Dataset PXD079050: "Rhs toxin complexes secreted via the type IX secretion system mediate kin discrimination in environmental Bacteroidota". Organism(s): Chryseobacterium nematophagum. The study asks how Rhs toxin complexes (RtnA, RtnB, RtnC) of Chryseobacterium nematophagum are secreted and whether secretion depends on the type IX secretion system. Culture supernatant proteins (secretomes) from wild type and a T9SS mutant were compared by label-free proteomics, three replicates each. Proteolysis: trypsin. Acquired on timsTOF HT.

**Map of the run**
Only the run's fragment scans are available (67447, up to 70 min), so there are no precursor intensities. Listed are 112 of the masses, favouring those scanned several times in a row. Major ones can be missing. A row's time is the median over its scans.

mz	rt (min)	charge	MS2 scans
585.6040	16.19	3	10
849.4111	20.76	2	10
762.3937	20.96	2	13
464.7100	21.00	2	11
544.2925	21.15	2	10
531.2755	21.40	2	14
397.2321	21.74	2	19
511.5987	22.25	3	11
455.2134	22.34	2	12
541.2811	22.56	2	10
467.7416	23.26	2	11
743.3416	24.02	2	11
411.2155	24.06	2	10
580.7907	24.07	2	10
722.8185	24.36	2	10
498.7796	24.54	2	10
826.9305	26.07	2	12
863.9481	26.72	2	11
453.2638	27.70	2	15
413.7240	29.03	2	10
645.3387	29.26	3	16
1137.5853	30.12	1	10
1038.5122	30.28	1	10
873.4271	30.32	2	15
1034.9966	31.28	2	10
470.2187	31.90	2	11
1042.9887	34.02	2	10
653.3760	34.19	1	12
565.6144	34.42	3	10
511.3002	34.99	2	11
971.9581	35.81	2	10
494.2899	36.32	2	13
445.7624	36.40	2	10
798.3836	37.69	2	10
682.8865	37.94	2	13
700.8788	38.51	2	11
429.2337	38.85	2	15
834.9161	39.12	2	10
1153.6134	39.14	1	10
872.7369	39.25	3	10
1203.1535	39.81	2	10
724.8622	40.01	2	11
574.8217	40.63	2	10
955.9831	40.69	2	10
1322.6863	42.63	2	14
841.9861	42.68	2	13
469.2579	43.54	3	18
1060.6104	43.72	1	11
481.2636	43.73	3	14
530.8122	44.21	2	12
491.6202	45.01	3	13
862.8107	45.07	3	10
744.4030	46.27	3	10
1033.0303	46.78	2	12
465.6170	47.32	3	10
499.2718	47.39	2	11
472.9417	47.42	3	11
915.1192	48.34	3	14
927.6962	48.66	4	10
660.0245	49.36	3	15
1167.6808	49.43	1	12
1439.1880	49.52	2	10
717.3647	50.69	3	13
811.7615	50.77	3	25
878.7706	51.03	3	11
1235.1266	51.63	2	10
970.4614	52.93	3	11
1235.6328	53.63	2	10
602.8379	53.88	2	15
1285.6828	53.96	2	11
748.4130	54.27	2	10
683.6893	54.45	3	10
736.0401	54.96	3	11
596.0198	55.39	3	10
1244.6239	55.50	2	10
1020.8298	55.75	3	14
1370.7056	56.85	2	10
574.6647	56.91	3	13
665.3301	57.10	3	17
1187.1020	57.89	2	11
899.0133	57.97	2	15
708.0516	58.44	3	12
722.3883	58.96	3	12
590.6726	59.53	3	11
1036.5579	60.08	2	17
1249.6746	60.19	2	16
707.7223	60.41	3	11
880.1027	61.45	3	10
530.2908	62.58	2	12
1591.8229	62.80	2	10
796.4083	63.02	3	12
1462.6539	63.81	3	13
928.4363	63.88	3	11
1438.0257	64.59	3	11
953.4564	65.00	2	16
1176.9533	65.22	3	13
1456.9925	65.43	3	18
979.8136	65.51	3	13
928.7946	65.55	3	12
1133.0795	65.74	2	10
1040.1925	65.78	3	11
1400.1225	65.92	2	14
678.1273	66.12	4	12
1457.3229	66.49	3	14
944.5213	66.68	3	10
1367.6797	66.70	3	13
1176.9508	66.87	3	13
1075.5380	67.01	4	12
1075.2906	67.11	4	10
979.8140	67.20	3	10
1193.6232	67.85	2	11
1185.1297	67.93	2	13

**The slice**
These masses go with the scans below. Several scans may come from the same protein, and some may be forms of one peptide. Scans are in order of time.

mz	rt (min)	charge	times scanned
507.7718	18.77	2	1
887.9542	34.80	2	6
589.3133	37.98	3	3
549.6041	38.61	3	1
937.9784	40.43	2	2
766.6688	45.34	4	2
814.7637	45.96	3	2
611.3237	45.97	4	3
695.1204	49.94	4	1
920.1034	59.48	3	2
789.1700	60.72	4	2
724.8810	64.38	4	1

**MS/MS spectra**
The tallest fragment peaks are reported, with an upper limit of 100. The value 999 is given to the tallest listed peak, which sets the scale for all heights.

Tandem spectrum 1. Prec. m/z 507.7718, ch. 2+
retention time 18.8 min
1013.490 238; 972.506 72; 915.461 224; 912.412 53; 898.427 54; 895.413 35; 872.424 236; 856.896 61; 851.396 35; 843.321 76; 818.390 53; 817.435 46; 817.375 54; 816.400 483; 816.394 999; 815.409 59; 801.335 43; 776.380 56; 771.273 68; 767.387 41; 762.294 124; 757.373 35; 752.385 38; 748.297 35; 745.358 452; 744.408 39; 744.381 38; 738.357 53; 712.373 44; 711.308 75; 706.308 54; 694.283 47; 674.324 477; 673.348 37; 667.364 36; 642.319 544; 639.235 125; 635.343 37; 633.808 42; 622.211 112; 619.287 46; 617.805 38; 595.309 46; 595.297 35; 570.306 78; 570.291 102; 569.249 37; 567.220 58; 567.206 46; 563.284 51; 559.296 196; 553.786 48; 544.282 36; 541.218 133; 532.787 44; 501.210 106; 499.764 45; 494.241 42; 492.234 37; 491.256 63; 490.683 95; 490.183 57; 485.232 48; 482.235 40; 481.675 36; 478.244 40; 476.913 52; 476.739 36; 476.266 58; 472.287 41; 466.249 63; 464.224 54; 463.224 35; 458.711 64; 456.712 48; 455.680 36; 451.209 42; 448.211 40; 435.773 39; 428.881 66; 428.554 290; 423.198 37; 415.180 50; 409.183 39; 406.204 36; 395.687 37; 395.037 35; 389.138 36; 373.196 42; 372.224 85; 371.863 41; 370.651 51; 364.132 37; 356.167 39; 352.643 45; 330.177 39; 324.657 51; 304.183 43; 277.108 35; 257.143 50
Fragment assignments: y5 559.30, y6 674.32, y7 745.36, y8 816.39, y9 915.46, b6 570.29, y9-17 898.43
Matches:
#1 VVAADNNVGR (0.99)
Protein: 3-phosphoglycerate dehydrogenase (D1632_09050, A0A3M7LE32)

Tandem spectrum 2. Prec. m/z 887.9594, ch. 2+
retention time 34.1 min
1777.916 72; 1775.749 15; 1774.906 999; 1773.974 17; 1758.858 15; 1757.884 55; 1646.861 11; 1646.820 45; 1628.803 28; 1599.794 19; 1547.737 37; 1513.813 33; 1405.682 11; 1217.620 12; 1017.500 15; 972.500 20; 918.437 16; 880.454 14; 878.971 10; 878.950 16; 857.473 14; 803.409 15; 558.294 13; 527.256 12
Fragment assignments: y4 527.26, y6 803.41, y7 918.44, y8 1017.50, y10 1217.62, y13 1547.74, y14 1646.82, b5 558.29, b8 857.47, b9 972.50, b14 1628.80, precursor-18^2 878.95, precursor 1774.91
Matches:
#1 KVSQDSLVDYINEHK (0.99)
Protein: 3-phosphoglycerate dehydrogenase (D1632_09050, A0A3M7LE32)

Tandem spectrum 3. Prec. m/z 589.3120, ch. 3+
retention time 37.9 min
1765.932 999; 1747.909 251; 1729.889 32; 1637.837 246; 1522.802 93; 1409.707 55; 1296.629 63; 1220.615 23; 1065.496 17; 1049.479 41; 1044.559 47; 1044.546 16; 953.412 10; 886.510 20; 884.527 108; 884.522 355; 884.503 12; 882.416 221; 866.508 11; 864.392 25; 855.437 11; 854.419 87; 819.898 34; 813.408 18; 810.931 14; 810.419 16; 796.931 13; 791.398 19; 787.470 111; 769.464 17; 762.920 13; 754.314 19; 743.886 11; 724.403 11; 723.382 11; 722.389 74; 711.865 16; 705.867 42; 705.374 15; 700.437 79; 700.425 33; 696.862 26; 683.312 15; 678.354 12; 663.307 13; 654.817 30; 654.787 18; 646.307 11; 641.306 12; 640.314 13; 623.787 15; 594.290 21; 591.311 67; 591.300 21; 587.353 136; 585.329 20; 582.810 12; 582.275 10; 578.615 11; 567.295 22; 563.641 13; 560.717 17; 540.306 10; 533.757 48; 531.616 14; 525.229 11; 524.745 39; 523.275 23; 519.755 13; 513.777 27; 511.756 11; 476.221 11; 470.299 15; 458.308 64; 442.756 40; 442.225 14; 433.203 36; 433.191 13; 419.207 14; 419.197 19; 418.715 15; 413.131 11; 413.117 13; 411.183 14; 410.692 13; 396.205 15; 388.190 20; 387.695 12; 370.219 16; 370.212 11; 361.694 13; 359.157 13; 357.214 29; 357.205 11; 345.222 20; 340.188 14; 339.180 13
Fragment assignments: y3 345.22, y4 458.31, y5 587.35, y6 700.44, y7 787.47, y8 884.52, y8^2 442.76, y9 1044.55, y10^2 591.31, y11 1296.63, y12 1409.71, y12^2 705.37, y13 1522.80, y14 1637.84, b3 357.21, b4 470.30, b5 585.33, b6 722.39, b6^2 361.69, b7 882.42, b9^2 533.76, b11^2 654.82, y7-18 769.46, y8-18 866.51, y9-18^2 513.78, y11-17^2 640.31, y12-17^2 696.86, y14-18^2 810.42, b3-17 340.19, b7-18 864.39, b7-17^2 433.20, b9-17 1049.48, b9-18^2 524.75, b11-17^2 646.31, a7 854.42, precursor 1765.93, int PSLEI 540.31
Matches:
#1 KDIIDHC(+57.02)PSLEIIGR (0.99)
Protein: 3-phosphoglycerate dehydrogenase (D1632_09050, A0A3M7LE32)

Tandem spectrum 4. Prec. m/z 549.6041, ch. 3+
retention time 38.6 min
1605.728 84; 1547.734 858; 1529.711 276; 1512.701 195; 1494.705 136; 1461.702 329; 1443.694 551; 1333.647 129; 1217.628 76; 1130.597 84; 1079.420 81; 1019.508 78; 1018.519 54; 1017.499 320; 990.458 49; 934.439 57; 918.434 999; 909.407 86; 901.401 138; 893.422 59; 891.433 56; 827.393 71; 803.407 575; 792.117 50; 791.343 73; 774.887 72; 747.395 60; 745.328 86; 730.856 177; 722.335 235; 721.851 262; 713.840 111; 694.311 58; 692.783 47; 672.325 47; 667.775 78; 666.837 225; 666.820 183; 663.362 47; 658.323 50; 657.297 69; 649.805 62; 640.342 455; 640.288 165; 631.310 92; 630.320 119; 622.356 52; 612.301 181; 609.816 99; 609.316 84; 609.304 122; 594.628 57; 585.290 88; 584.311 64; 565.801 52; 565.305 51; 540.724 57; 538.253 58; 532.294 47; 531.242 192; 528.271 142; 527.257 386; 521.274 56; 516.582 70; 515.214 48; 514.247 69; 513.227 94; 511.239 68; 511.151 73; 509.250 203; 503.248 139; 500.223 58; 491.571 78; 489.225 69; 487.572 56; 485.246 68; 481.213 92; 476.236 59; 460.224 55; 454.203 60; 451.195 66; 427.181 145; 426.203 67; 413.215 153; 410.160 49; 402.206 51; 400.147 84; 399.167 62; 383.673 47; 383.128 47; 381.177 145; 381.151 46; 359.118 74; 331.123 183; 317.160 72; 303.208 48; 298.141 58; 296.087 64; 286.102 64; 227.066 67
Relative to scan 2, this peptide measures about 128.11 Da lighter. The peaks in common include that scan's y4, y6, y7, y8, y10 and y13.
Fragment assignments: y3 413.22, y4 527.26, y5 640.34, y6 803.41, y6^2 402.21, y7 918.43, y8 1017.50, y8^2 509.25, y9 1130.60, y9^2 565.80, y10 1217.63, y10^2 609.32, y11^2 666.82, y12^2 730.86, y12^3 487.57, y13 1547.73, y13^3 516.58, b6 630.32, y7-17 901.40, y11-17^2 658.32, y12-17 1443.69, y12-18^2 721.85, y12-17^2 722.34, y13-18 1529.71, b3-17 298.14, b6-18 612.30, b8-17 827.39, b9-17 990.46, int SQD 331.12, int NEH 381.15, y10^2 13C 609.82
Matches:
#1 VSQDSLVDYINEHK (0.99)
Protein: 3-phosphoglycerate dehydrogenase (D1632_09050, A0A3M7LE32)

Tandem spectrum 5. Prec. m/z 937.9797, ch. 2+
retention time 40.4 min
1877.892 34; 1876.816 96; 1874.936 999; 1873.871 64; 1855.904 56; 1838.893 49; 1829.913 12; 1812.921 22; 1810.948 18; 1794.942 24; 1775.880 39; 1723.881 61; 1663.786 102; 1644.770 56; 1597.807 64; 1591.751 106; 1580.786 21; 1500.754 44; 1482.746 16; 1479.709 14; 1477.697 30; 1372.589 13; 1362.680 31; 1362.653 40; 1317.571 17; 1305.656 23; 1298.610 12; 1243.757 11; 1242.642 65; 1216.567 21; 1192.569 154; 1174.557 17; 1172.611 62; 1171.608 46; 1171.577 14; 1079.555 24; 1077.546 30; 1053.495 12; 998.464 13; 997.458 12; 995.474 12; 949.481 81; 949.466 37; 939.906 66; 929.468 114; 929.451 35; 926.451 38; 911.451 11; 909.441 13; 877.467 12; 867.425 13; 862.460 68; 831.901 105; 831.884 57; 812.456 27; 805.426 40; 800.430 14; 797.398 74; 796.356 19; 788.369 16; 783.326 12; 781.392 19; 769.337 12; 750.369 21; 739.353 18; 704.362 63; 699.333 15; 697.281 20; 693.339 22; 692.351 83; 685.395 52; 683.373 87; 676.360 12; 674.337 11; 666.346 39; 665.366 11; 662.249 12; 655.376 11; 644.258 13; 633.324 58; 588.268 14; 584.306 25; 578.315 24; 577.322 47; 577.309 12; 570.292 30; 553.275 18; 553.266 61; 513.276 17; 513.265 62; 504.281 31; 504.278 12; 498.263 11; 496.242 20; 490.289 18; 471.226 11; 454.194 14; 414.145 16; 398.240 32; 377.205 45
Fragment assignments: y3 377.21, y4 490.29, y5 577.32, y6 692.35, y7 805.43, y8 862.46, y9 949.48, y10 1077.55, y11 1192.57, y12 1305.66, y13 1362.68, y14 1477.70, y14^2 739.35, y15 1591.75, y16^2 831.90, y17 1775.88, b4 398.24, b5 513.27, b6 570.29, b7 683.37, b9 926.45, b13 1298.61, y6-18 674.34, y11-18 1174.56, y11-17^2 588.27, y16-18 1644.77, b5-17 496.24, b6-17 553.27, b7-18 665.37, b7-17 666.35, b9-17 909.44, b10-18 995.47, b11-17 1053.50, a7 655.38, precursor-17^2 929.45, precursor 1874.94
Matches:
#1 VLANDGLDQSGIDSLTEK (0.99)
Protein: 3-phosphoglycerate dehydrogenase (D1632_09050, A0A3M7LE32)

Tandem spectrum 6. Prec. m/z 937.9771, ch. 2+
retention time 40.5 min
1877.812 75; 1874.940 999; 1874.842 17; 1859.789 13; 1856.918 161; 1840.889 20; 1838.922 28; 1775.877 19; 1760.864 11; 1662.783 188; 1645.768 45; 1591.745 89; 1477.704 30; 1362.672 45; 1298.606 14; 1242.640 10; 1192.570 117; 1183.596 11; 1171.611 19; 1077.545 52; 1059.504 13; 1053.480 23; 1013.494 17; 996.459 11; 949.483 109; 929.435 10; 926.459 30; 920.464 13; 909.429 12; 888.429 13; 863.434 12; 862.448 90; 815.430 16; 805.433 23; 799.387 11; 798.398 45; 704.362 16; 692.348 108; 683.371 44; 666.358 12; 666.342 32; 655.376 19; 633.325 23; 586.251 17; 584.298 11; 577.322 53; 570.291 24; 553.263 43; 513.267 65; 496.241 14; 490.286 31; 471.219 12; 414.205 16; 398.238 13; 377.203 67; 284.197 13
The same precursor as scan 5 and at about the same time. The peaks in common include scan 5's y8, y9, y10, y11, y13, y14, y15 and y17.
Fragment assignments: y3 377.20, y4 490.29, y5 577.32, y6 692.35, y7 805.43, y8 862.45, y9 949.48, y10 1077.55, y11 1192.57, y13 1362.67, y14 1477.70, y15 1591.75, y16 1662.78, y17 1775.88, y17^2 888.43, b3 284.20, b4 398.24, b5 513.27, b6 570.29, b7 683.37, b8 798.40, b9 926.46, b10 1013.49, b12 1183.60, b13 1298.61, y16-17 1645.77, b5-17 496.24, b6-17 553.26, b7-17 666.34, b9-17 909.43, b10-17 996.46, b11-17 1053.48, a7 655.38, precursor 1874.94
Matches:
#1 VLANDGLDQSGIDSLTEK (0.99)
Protein: 3-phosphoglycerate dehydrogenase (D1632_09050, A0A3M7LE32)

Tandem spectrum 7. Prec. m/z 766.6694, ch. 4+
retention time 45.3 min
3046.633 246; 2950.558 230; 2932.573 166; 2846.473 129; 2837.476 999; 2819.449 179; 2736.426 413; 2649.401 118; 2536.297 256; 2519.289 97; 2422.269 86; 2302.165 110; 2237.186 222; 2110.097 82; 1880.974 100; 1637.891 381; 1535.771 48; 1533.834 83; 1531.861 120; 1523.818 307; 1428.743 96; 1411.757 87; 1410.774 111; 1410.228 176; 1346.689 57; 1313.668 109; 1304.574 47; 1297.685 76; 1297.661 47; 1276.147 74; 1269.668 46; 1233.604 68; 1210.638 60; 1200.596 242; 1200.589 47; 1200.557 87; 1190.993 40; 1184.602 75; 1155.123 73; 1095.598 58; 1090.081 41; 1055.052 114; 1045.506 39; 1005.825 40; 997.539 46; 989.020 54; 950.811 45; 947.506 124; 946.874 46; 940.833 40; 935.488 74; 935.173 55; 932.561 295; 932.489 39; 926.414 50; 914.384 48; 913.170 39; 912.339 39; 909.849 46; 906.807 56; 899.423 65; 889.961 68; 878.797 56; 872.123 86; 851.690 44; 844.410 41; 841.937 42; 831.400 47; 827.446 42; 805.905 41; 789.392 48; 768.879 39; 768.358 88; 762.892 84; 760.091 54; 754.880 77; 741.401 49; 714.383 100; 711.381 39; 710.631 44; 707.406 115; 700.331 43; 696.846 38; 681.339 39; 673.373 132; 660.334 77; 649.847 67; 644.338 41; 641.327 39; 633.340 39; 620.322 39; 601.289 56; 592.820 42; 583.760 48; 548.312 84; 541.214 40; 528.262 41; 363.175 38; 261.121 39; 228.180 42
Fragment assignments: nothing assigned
Matches: none found
Several fragments fit a peptide of similar m/z: ILTSINNAKNINEINISDYPKGNYILK (4+), giving y6 707.41, y8 932.56, y10 1210.64, y11 1297.69, y14 1637.89, y16 1880.97

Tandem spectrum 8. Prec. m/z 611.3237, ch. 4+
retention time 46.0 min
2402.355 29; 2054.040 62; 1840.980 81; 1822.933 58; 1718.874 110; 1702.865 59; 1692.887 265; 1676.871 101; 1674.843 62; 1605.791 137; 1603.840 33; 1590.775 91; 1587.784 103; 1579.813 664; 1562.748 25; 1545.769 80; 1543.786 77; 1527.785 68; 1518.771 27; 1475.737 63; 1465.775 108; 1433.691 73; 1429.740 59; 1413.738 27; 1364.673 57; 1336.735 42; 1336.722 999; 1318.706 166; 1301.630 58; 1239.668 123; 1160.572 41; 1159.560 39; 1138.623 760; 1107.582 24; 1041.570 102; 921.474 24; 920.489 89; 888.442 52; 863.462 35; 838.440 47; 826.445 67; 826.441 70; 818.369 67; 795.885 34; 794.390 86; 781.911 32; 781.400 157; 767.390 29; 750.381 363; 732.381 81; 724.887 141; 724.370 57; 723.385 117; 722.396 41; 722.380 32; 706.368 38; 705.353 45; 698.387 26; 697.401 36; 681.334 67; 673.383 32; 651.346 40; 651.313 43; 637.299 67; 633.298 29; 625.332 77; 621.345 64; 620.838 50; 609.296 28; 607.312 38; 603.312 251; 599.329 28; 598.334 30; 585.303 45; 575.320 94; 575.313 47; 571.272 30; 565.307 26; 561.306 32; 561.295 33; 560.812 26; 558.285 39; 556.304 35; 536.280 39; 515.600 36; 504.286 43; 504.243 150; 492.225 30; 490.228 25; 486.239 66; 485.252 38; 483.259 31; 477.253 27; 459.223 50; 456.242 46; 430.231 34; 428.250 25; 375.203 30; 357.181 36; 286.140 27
Fragment assignments: y4 485.25, y5 598.33, y6 697.40, y7 826.44, y9 1041.57, y10 1138.62, y11 1239.67, y12 1336.72, y13 1465.78, y14 1579.81, y15 1692.89, y16^2 920.49, y18 2054.04, b5 504.24, b6 603.31, b7 750.38, b8 863.46, y10-18^2 560.81, y10-17^2 561.31, y12-18 1318.71, y13-18^2 724.37, y13-17^2 724.89, y14-18^2 781.40, y15-17^2 838.44, y16-17 1822.93, b5-18 486.24, b6-18 585.30, b7-18 732.38, a6 575.32, int GLD 286.14, int FIN 375.20, int EVLN 456.24
Matches:
#1 FAGLDVFINEPTPSKEVLNHSK (0.99)
Protein: 3-phosphoglycerate dehydrogenase (D1632_09050, A0A3M7LE32)

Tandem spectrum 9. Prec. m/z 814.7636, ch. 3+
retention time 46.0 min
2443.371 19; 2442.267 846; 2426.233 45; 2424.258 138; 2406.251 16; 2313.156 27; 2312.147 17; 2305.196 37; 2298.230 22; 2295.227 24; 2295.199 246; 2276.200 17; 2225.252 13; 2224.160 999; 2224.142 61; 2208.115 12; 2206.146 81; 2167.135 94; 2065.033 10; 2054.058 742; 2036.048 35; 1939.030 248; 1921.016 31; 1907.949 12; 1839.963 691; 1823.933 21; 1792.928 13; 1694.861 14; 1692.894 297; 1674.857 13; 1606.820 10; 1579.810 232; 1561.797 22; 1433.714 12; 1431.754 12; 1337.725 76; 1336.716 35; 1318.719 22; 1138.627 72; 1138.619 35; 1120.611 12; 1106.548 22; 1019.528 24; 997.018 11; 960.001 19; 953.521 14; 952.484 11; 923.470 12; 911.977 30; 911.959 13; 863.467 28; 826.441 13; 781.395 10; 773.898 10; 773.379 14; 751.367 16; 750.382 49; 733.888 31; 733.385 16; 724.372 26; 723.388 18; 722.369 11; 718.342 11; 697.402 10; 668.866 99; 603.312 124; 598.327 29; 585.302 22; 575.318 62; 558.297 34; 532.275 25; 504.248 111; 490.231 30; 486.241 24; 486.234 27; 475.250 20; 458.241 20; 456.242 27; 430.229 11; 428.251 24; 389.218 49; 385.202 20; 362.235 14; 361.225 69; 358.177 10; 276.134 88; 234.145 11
The same neutral mass as scan 8, in a different charge state and at about the same time. Recurring here: that scan's y5, y6, y7, y10, y12, y14, y15 and y18.
Fragment assignments: y2 234.15, y5 598.33, y6 697.40, y7 826.44, y10 1138.62, y12 1336.72, y12^2 668.87, y13^2 733.39, y14 1579.81, y15 1692.89, y16 1839.96, y17 1939.03, y18 2054.06, y19 2167.14, y20 2224.16, y21 2295.20, b3 276.13, b4 389.22, b5 504.25, b6 603.31, b7 750.38, b8 863.47, b10 1106.55, y10-18 1120.61, y12-18 1318.72, y14-18 1561.80, y14-18^2 781.40, y16-17^2 911.98, y17-18 1921.02, y18-18 2036.05, y20-18 2206.15, b5-18 486.23, b6-18 585.30, a4 361.23, a6 575.32, precursor 2442.27, int EVLN 456.24
Matches:
#1 FAGLDVFINEPTPSKEVLNHSK (0.99)
Protein: 3-phosphoglycerate dehydrogenase (D1632_09050, A0A3M7LE32)

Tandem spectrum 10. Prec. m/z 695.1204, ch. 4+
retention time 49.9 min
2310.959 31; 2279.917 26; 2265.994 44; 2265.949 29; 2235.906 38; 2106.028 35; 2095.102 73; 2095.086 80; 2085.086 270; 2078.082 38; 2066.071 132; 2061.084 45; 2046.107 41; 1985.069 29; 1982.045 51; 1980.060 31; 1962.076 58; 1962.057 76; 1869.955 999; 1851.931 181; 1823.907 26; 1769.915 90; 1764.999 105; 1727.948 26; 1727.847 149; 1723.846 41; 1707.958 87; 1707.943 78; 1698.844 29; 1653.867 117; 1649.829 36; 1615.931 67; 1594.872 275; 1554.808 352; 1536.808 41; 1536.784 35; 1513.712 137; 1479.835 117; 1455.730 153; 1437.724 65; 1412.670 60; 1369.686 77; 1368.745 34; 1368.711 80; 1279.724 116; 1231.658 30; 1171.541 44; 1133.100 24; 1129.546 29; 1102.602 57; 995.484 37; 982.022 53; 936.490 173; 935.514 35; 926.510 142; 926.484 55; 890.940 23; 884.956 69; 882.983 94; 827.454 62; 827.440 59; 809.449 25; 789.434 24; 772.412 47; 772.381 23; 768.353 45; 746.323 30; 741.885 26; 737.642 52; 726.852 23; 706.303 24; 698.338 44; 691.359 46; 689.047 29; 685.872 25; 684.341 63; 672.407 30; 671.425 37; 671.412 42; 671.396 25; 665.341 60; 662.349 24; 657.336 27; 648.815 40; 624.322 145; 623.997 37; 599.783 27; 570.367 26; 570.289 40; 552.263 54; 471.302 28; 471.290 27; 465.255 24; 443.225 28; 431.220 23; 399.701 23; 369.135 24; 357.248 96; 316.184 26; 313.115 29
Compared with scan 5, this peptide measures about 902.51 Da heavier. Shared peaks include that scan's b6. Shifted by that mass: scan 5's y3 to 1279.72 (y11 here), y5 to 1479.84 (y13 here), y6 to 1594.87 (y14 here), y7 to 1707.96 (y15 here), y8 to 1765.00 (y16 here).
Fragment assignments: y11 1279.72, y13 1479.84, y14 1594.87, y15 1707.96, y16 1765.00, y16^2 882.98, y17^2 926.51, y18 1980.06, y19 2095.09, y21^2 1133.10, y23^4 624.32, b6 570.29, y14-17^2 789.43, y18-18 1962.06, y18-17^2 982.02, y19-17 2078.08, b10-18 995.48, precursor^3 926.48
Matches:
#1 VLANDGLDQSGIDSLTEKGFEVITKK (0.90)
Protein: 3-phosphoglycerate dehydrogenase (D1632_09050, A0A3M7LE32)
Likely also present: TITDVVSHEFFHTVNPLK (3+), giving b3 316.18, y3 357.25, y4 471.29, y6 671.41, y9 1102.60, b10 1129.55, y11 1368.71, y12 1455.73, y13 1554.81, y14 1653.87, b15 1727.85, y16 1869.96

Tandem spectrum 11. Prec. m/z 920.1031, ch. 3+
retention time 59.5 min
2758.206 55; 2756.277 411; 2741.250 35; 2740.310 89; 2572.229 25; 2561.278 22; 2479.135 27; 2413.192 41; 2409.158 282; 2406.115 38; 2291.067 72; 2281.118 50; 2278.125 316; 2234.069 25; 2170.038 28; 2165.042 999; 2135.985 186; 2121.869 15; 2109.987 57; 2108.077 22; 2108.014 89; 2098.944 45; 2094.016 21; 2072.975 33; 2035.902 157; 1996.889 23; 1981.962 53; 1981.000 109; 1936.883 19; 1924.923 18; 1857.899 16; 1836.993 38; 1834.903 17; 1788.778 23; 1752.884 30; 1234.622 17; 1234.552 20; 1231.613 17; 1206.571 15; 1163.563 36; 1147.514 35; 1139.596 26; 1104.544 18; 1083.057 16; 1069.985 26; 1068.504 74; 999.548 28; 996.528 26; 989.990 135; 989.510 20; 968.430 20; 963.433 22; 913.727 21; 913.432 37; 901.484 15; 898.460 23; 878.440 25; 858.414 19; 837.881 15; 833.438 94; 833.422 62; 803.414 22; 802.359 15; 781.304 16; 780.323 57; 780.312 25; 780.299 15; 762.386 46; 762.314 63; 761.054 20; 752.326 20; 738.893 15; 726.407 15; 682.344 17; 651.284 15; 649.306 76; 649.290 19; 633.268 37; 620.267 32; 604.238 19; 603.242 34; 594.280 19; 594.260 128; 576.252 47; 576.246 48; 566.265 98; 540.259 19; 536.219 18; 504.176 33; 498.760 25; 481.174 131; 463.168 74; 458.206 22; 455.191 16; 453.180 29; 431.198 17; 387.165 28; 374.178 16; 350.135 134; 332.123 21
Fragment assignments: y4 536.22, y5 649.31, y6 762.39, y7 833.42, y9 989.51, y10 1104.54, y12^2 682.34, y13^2 738.89, y14^2 803.41, y15 1752.88, y17^2 989.99, y18 2108.01, y19 2165.04, y20 2278.13, y21 2409.16, y22 2572.23, b3 350.14, b4 481.17, b5 594.26, b6 651.28, b7 780.32, b17^2 963.43, b18 1996.89, b19 2109.99, b3-18 332.12, b4-18 463.17, b5-18 576.25, b6-18 633.27, b7-18 762.31, b22-18 2479.14, a4 453.18, a5 566.27, a7 752.33, int MIGE 431.20
Matches:
#1 EGYMIGEPEFEIMKDGVAIINC(+57.02)SR (0.99)
Protein: 3-phosphoglycerate dehydrogenase (D1632_09050, A0A3M7LE32)

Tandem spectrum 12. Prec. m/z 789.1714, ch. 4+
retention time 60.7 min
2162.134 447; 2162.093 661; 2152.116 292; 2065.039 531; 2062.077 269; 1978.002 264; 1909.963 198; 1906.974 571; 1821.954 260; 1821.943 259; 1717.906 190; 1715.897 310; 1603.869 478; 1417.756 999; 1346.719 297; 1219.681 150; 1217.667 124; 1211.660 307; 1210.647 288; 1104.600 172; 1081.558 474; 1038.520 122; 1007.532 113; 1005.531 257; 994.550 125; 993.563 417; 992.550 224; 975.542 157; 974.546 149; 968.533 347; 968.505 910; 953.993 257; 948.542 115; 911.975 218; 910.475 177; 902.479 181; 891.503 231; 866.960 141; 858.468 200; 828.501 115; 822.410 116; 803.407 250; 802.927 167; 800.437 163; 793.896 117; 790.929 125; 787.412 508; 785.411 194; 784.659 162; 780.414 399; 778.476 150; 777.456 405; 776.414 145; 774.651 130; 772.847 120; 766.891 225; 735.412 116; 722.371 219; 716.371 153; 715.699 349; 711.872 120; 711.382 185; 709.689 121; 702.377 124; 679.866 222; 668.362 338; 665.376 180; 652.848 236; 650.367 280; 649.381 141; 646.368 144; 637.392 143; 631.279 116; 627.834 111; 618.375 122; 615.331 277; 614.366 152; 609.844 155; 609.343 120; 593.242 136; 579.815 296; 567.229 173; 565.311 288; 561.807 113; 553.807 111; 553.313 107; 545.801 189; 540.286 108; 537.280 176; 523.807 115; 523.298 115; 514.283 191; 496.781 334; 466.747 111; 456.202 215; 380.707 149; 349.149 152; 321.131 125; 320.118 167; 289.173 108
Fragment assignments: y5 537.28, y6 650.37, y7 787.41, y8 858.47, y9 1005.53, y10 1104.60, y11 1217.67, y11^2 609.34, y12 1346.72, y13 1417.76, y15 1603.87, y16^2 866.96, y17^2 910.48, y18 1906.97, y18^2 953.99, y19 1978.00, y20 2065.04, y21 2162.09, y21^2 1081.56, b5 565.31, b7 777.46, b8 891.50, b9 992.55, b9^2 496.78, b14^2 711.38, y16-17 1715.90, b6-18 646.37, b9-18 974.55, b9-17 975.54, b11-18^2 579.82, b12-18^2 615.33, b14-18^2 702.38, b15-18^2 766.89, precursor-18^4 784.66, y11^2 13C 609.84
Matches:
#1 EKGIHVINTPSASSESVAELVFAHLFSGAR (0.99)
Protein: 3-phosphoglycerate dehydrogenase (D1632_09050, A0A3M7LE32)

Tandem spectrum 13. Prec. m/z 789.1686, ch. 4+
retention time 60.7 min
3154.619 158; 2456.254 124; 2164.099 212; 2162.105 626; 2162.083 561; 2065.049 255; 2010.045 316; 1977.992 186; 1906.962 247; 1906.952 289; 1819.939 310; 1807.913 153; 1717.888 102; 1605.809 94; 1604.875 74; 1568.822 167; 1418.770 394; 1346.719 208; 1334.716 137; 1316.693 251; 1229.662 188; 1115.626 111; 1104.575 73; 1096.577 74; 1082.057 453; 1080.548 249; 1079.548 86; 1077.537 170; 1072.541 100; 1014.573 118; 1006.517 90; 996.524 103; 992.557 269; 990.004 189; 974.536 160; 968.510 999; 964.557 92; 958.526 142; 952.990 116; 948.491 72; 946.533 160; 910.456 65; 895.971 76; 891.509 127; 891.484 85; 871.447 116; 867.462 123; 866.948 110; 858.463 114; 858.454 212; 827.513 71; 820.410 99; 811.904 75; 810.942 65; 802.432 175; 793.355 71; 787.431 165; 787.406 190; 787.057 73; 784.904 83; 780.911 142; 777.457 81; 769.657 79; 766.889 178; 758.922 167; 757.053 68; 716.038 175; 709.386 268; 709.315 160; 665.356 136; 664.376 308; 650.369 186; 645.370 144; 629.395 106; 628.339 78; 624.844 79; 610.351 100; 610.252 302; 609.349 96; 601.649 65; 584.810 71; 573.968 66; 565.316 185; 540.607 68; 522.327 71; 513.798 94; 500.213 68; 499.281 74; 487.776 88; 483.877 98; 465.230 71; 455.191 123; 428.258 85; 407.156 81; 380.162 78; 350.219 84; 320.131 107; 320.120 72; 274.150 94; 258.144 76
Same precursor as scan 12 and at about the same time. Recurring here: that scan's y11^2, y12, y16^2, y17^2, y18, y19, y20 and y21.
Fragment assignments: y6 650.37, y7 787.43, y8 858.45, y10 1104.58, y11^2 609.35, y12 1346.72, y13^2 709.39, y14^2 758.92, y15^2 802.43, y16^2 866.95, y17 1819.94, y17^2 910.46, y18 1906.96, y19 1977.99, y20 2065.05, y21 2162.08, b2 258.14, b4 428.26, b5 565.32, b6 664.38, b7 777.46, b8 891.51, b9 992.56, b13 1334.72, b18 1807.91, y12-17^2 665.36, y21-18^2 1072.54, b5-18^2 274.15, b9-18 974.54, b9-18^2 487.78, b12-18 1229.66, b13-18 1316.69, b15-18^2 766.89, a9 964.56, precursor-17^4 784.90, int IHV 350.22
Matches:
#1 EKGIHVINTPSASSESVAELVFAHLFSGAR (0.99)
Protein: 3-phosphoglycerate dehydrogenase (D1632_09050, A0A3M7LE32)

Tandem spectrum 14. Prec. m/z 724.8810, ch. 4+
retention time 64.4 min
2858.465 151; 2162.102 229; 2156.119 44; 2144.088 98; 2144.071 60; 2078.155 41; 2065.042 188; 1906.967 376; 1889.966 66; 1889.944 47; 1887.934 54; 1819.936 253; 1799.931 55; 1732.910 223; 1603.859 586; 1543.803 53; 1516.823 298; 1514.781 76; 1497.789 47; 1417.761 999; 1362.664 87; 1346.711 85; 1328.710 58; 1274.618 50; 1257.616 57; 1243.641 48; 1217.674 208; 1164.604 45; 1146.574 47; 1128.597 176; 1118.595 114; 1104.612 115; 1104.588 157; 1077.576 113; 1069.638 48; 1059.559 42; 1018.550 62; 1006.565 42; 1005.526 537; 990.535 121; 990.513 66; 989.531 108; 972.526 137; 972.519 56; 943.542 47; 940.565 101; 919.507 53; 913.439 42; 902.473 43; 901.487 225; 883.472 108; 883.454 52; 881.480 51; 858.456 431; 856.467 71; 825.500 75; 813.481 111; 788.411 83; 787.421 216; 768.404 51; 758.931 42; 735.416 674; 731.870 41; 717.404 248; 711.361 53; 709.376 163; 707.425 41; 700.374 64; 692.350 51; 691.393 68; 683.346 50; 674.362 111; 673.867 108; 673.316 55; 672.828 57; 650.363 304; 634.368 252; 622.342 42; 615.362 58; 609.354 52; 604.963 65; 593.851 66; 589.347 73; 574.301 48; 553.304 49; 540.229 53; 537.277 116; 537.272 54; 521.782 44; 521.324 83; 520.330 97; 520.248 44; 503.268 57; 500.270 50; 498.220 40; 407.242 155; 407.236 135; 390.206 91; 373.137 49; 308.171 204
Against scan 13, this peptide measures about 257.15 Da lighter. The peaks in common include scan 13's y11^2, y12, y13^2, y14^2, y17, y18, y20 and y21. Moved by the same mass, divided by the ion's charge: scan 13's b5 to 308.17 (b3 here), b8 to 634.37 (b6 here), b9 to 735.42 (b7 here), b13 to 1077.58 (b11 here), y15^2 to 673.87 (y12^2 here).
Fragment assignments: y4 390.21, y5 537.28, y6 650.36, y7 787.42, y8 858.46, y9 1005.53, y9^2 503.27, y10 1104.59, y11 1217.67, y11^2 609.35, y12 1346.71, y12^2 673.87, y13 1417.76, y13^2 709.38, y14 1516.82, y14^2 758.93, y15 1603.86, y16 1732.91, y17 1819.94, y18 1906.97, y20 2065.04, y21 2162.10, b3 308.17, b4 407.24, b5 520.33, b6 634.37, b7 735.42, b9 919.51, b10 990.54, b11 1077.58, b12 1164.60, y5-17 520.25, y12-18 1328.71, y13-18^2 700.37, y18-17 1889.94, y21-18 2144.07, b7-18 717.40, b9-18 901.49, b9-17 902.47, b10-18 972.53, b11-18 1059.56, b12-18 1146.57, b12-17^2 574.30, b14-18 1362.66, b15-17^2 731.87, a7 707.43
Matches:
#1 GIHVINTPSASSESVAELVFAHLFSGAR (0.99)
Protein: 3-phosphoglycerate dehydrogenase (D1632_09050, A0A3M7LE32)

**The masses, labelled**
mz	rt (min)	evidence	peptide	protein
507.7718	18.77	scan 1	VVAADNNVGR	3-phosphoglycerate dehydrogenase (A0A3M7LE32)
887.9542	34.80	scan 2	KVSQDSLVDYINEHK	3-phosphoglycerate dehydrogenase (A0A3M7LE32)
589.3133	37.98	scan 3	KDIIDHC(+57.02)PSLEIIGR	3-phosphoglycerate dehydrogenase (A0A3M7LE32)
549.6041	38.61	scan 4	VSQDSLVDYINEHK	3-phosphoglycerate dehydrogenase (A0A3M7LE32)
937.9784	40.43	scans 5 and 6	VLANDGLDQSGIDSLTEK	3-phosphoglycerate dehydrogenase (A0A3M7LE32)
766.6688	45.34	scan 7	not assigned	-
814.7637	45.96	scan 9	FAGLDVFINEPTPSKEVLNHSK	3-phosphoglycerate dehydrogenase (A0A3M7LE32)
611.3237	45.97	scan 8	FAGLDVFINEPTPSKEVLNHSK	3-phosphoglycerate dehydrogenase (A0A3M7LE32)
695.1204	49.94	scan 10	VLANDGLDQSGIDSLTEKGFEVITKK	3-phosphoglycerate dehydrogenase (A0A3M7LE32)
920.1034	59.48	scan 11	EGYMIGEPEFEIMKDGVAIINC(+57.02)SR	3-phosphoglycerate dehydrogenase (A0A3M7LE32)
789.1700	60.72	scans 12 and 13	EKGIHVINTPSASSESVAELVFAHLFSGAR	3-phosphoglycerate dehydrogenase (A0A3M7LE32)
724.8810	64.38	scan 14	GIHVINTPSASSESVAELVFAHLFSGAR	3-phosphoglycerate dehydrogenase (A0A3M7LE32)

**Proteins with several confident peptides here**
- Scans 1, 2, 3, 4, 5, 6, 8, 9, 10, 11, 12, 13 and 14: 10 peptides of 3-phosphoglycerate dehydrogenase (D1632_09050, A0A3M7LE32). These scans cover residues 3-42, 56-70, 85-114, 172-181, 222-245 and 265-286 of its 319 residues.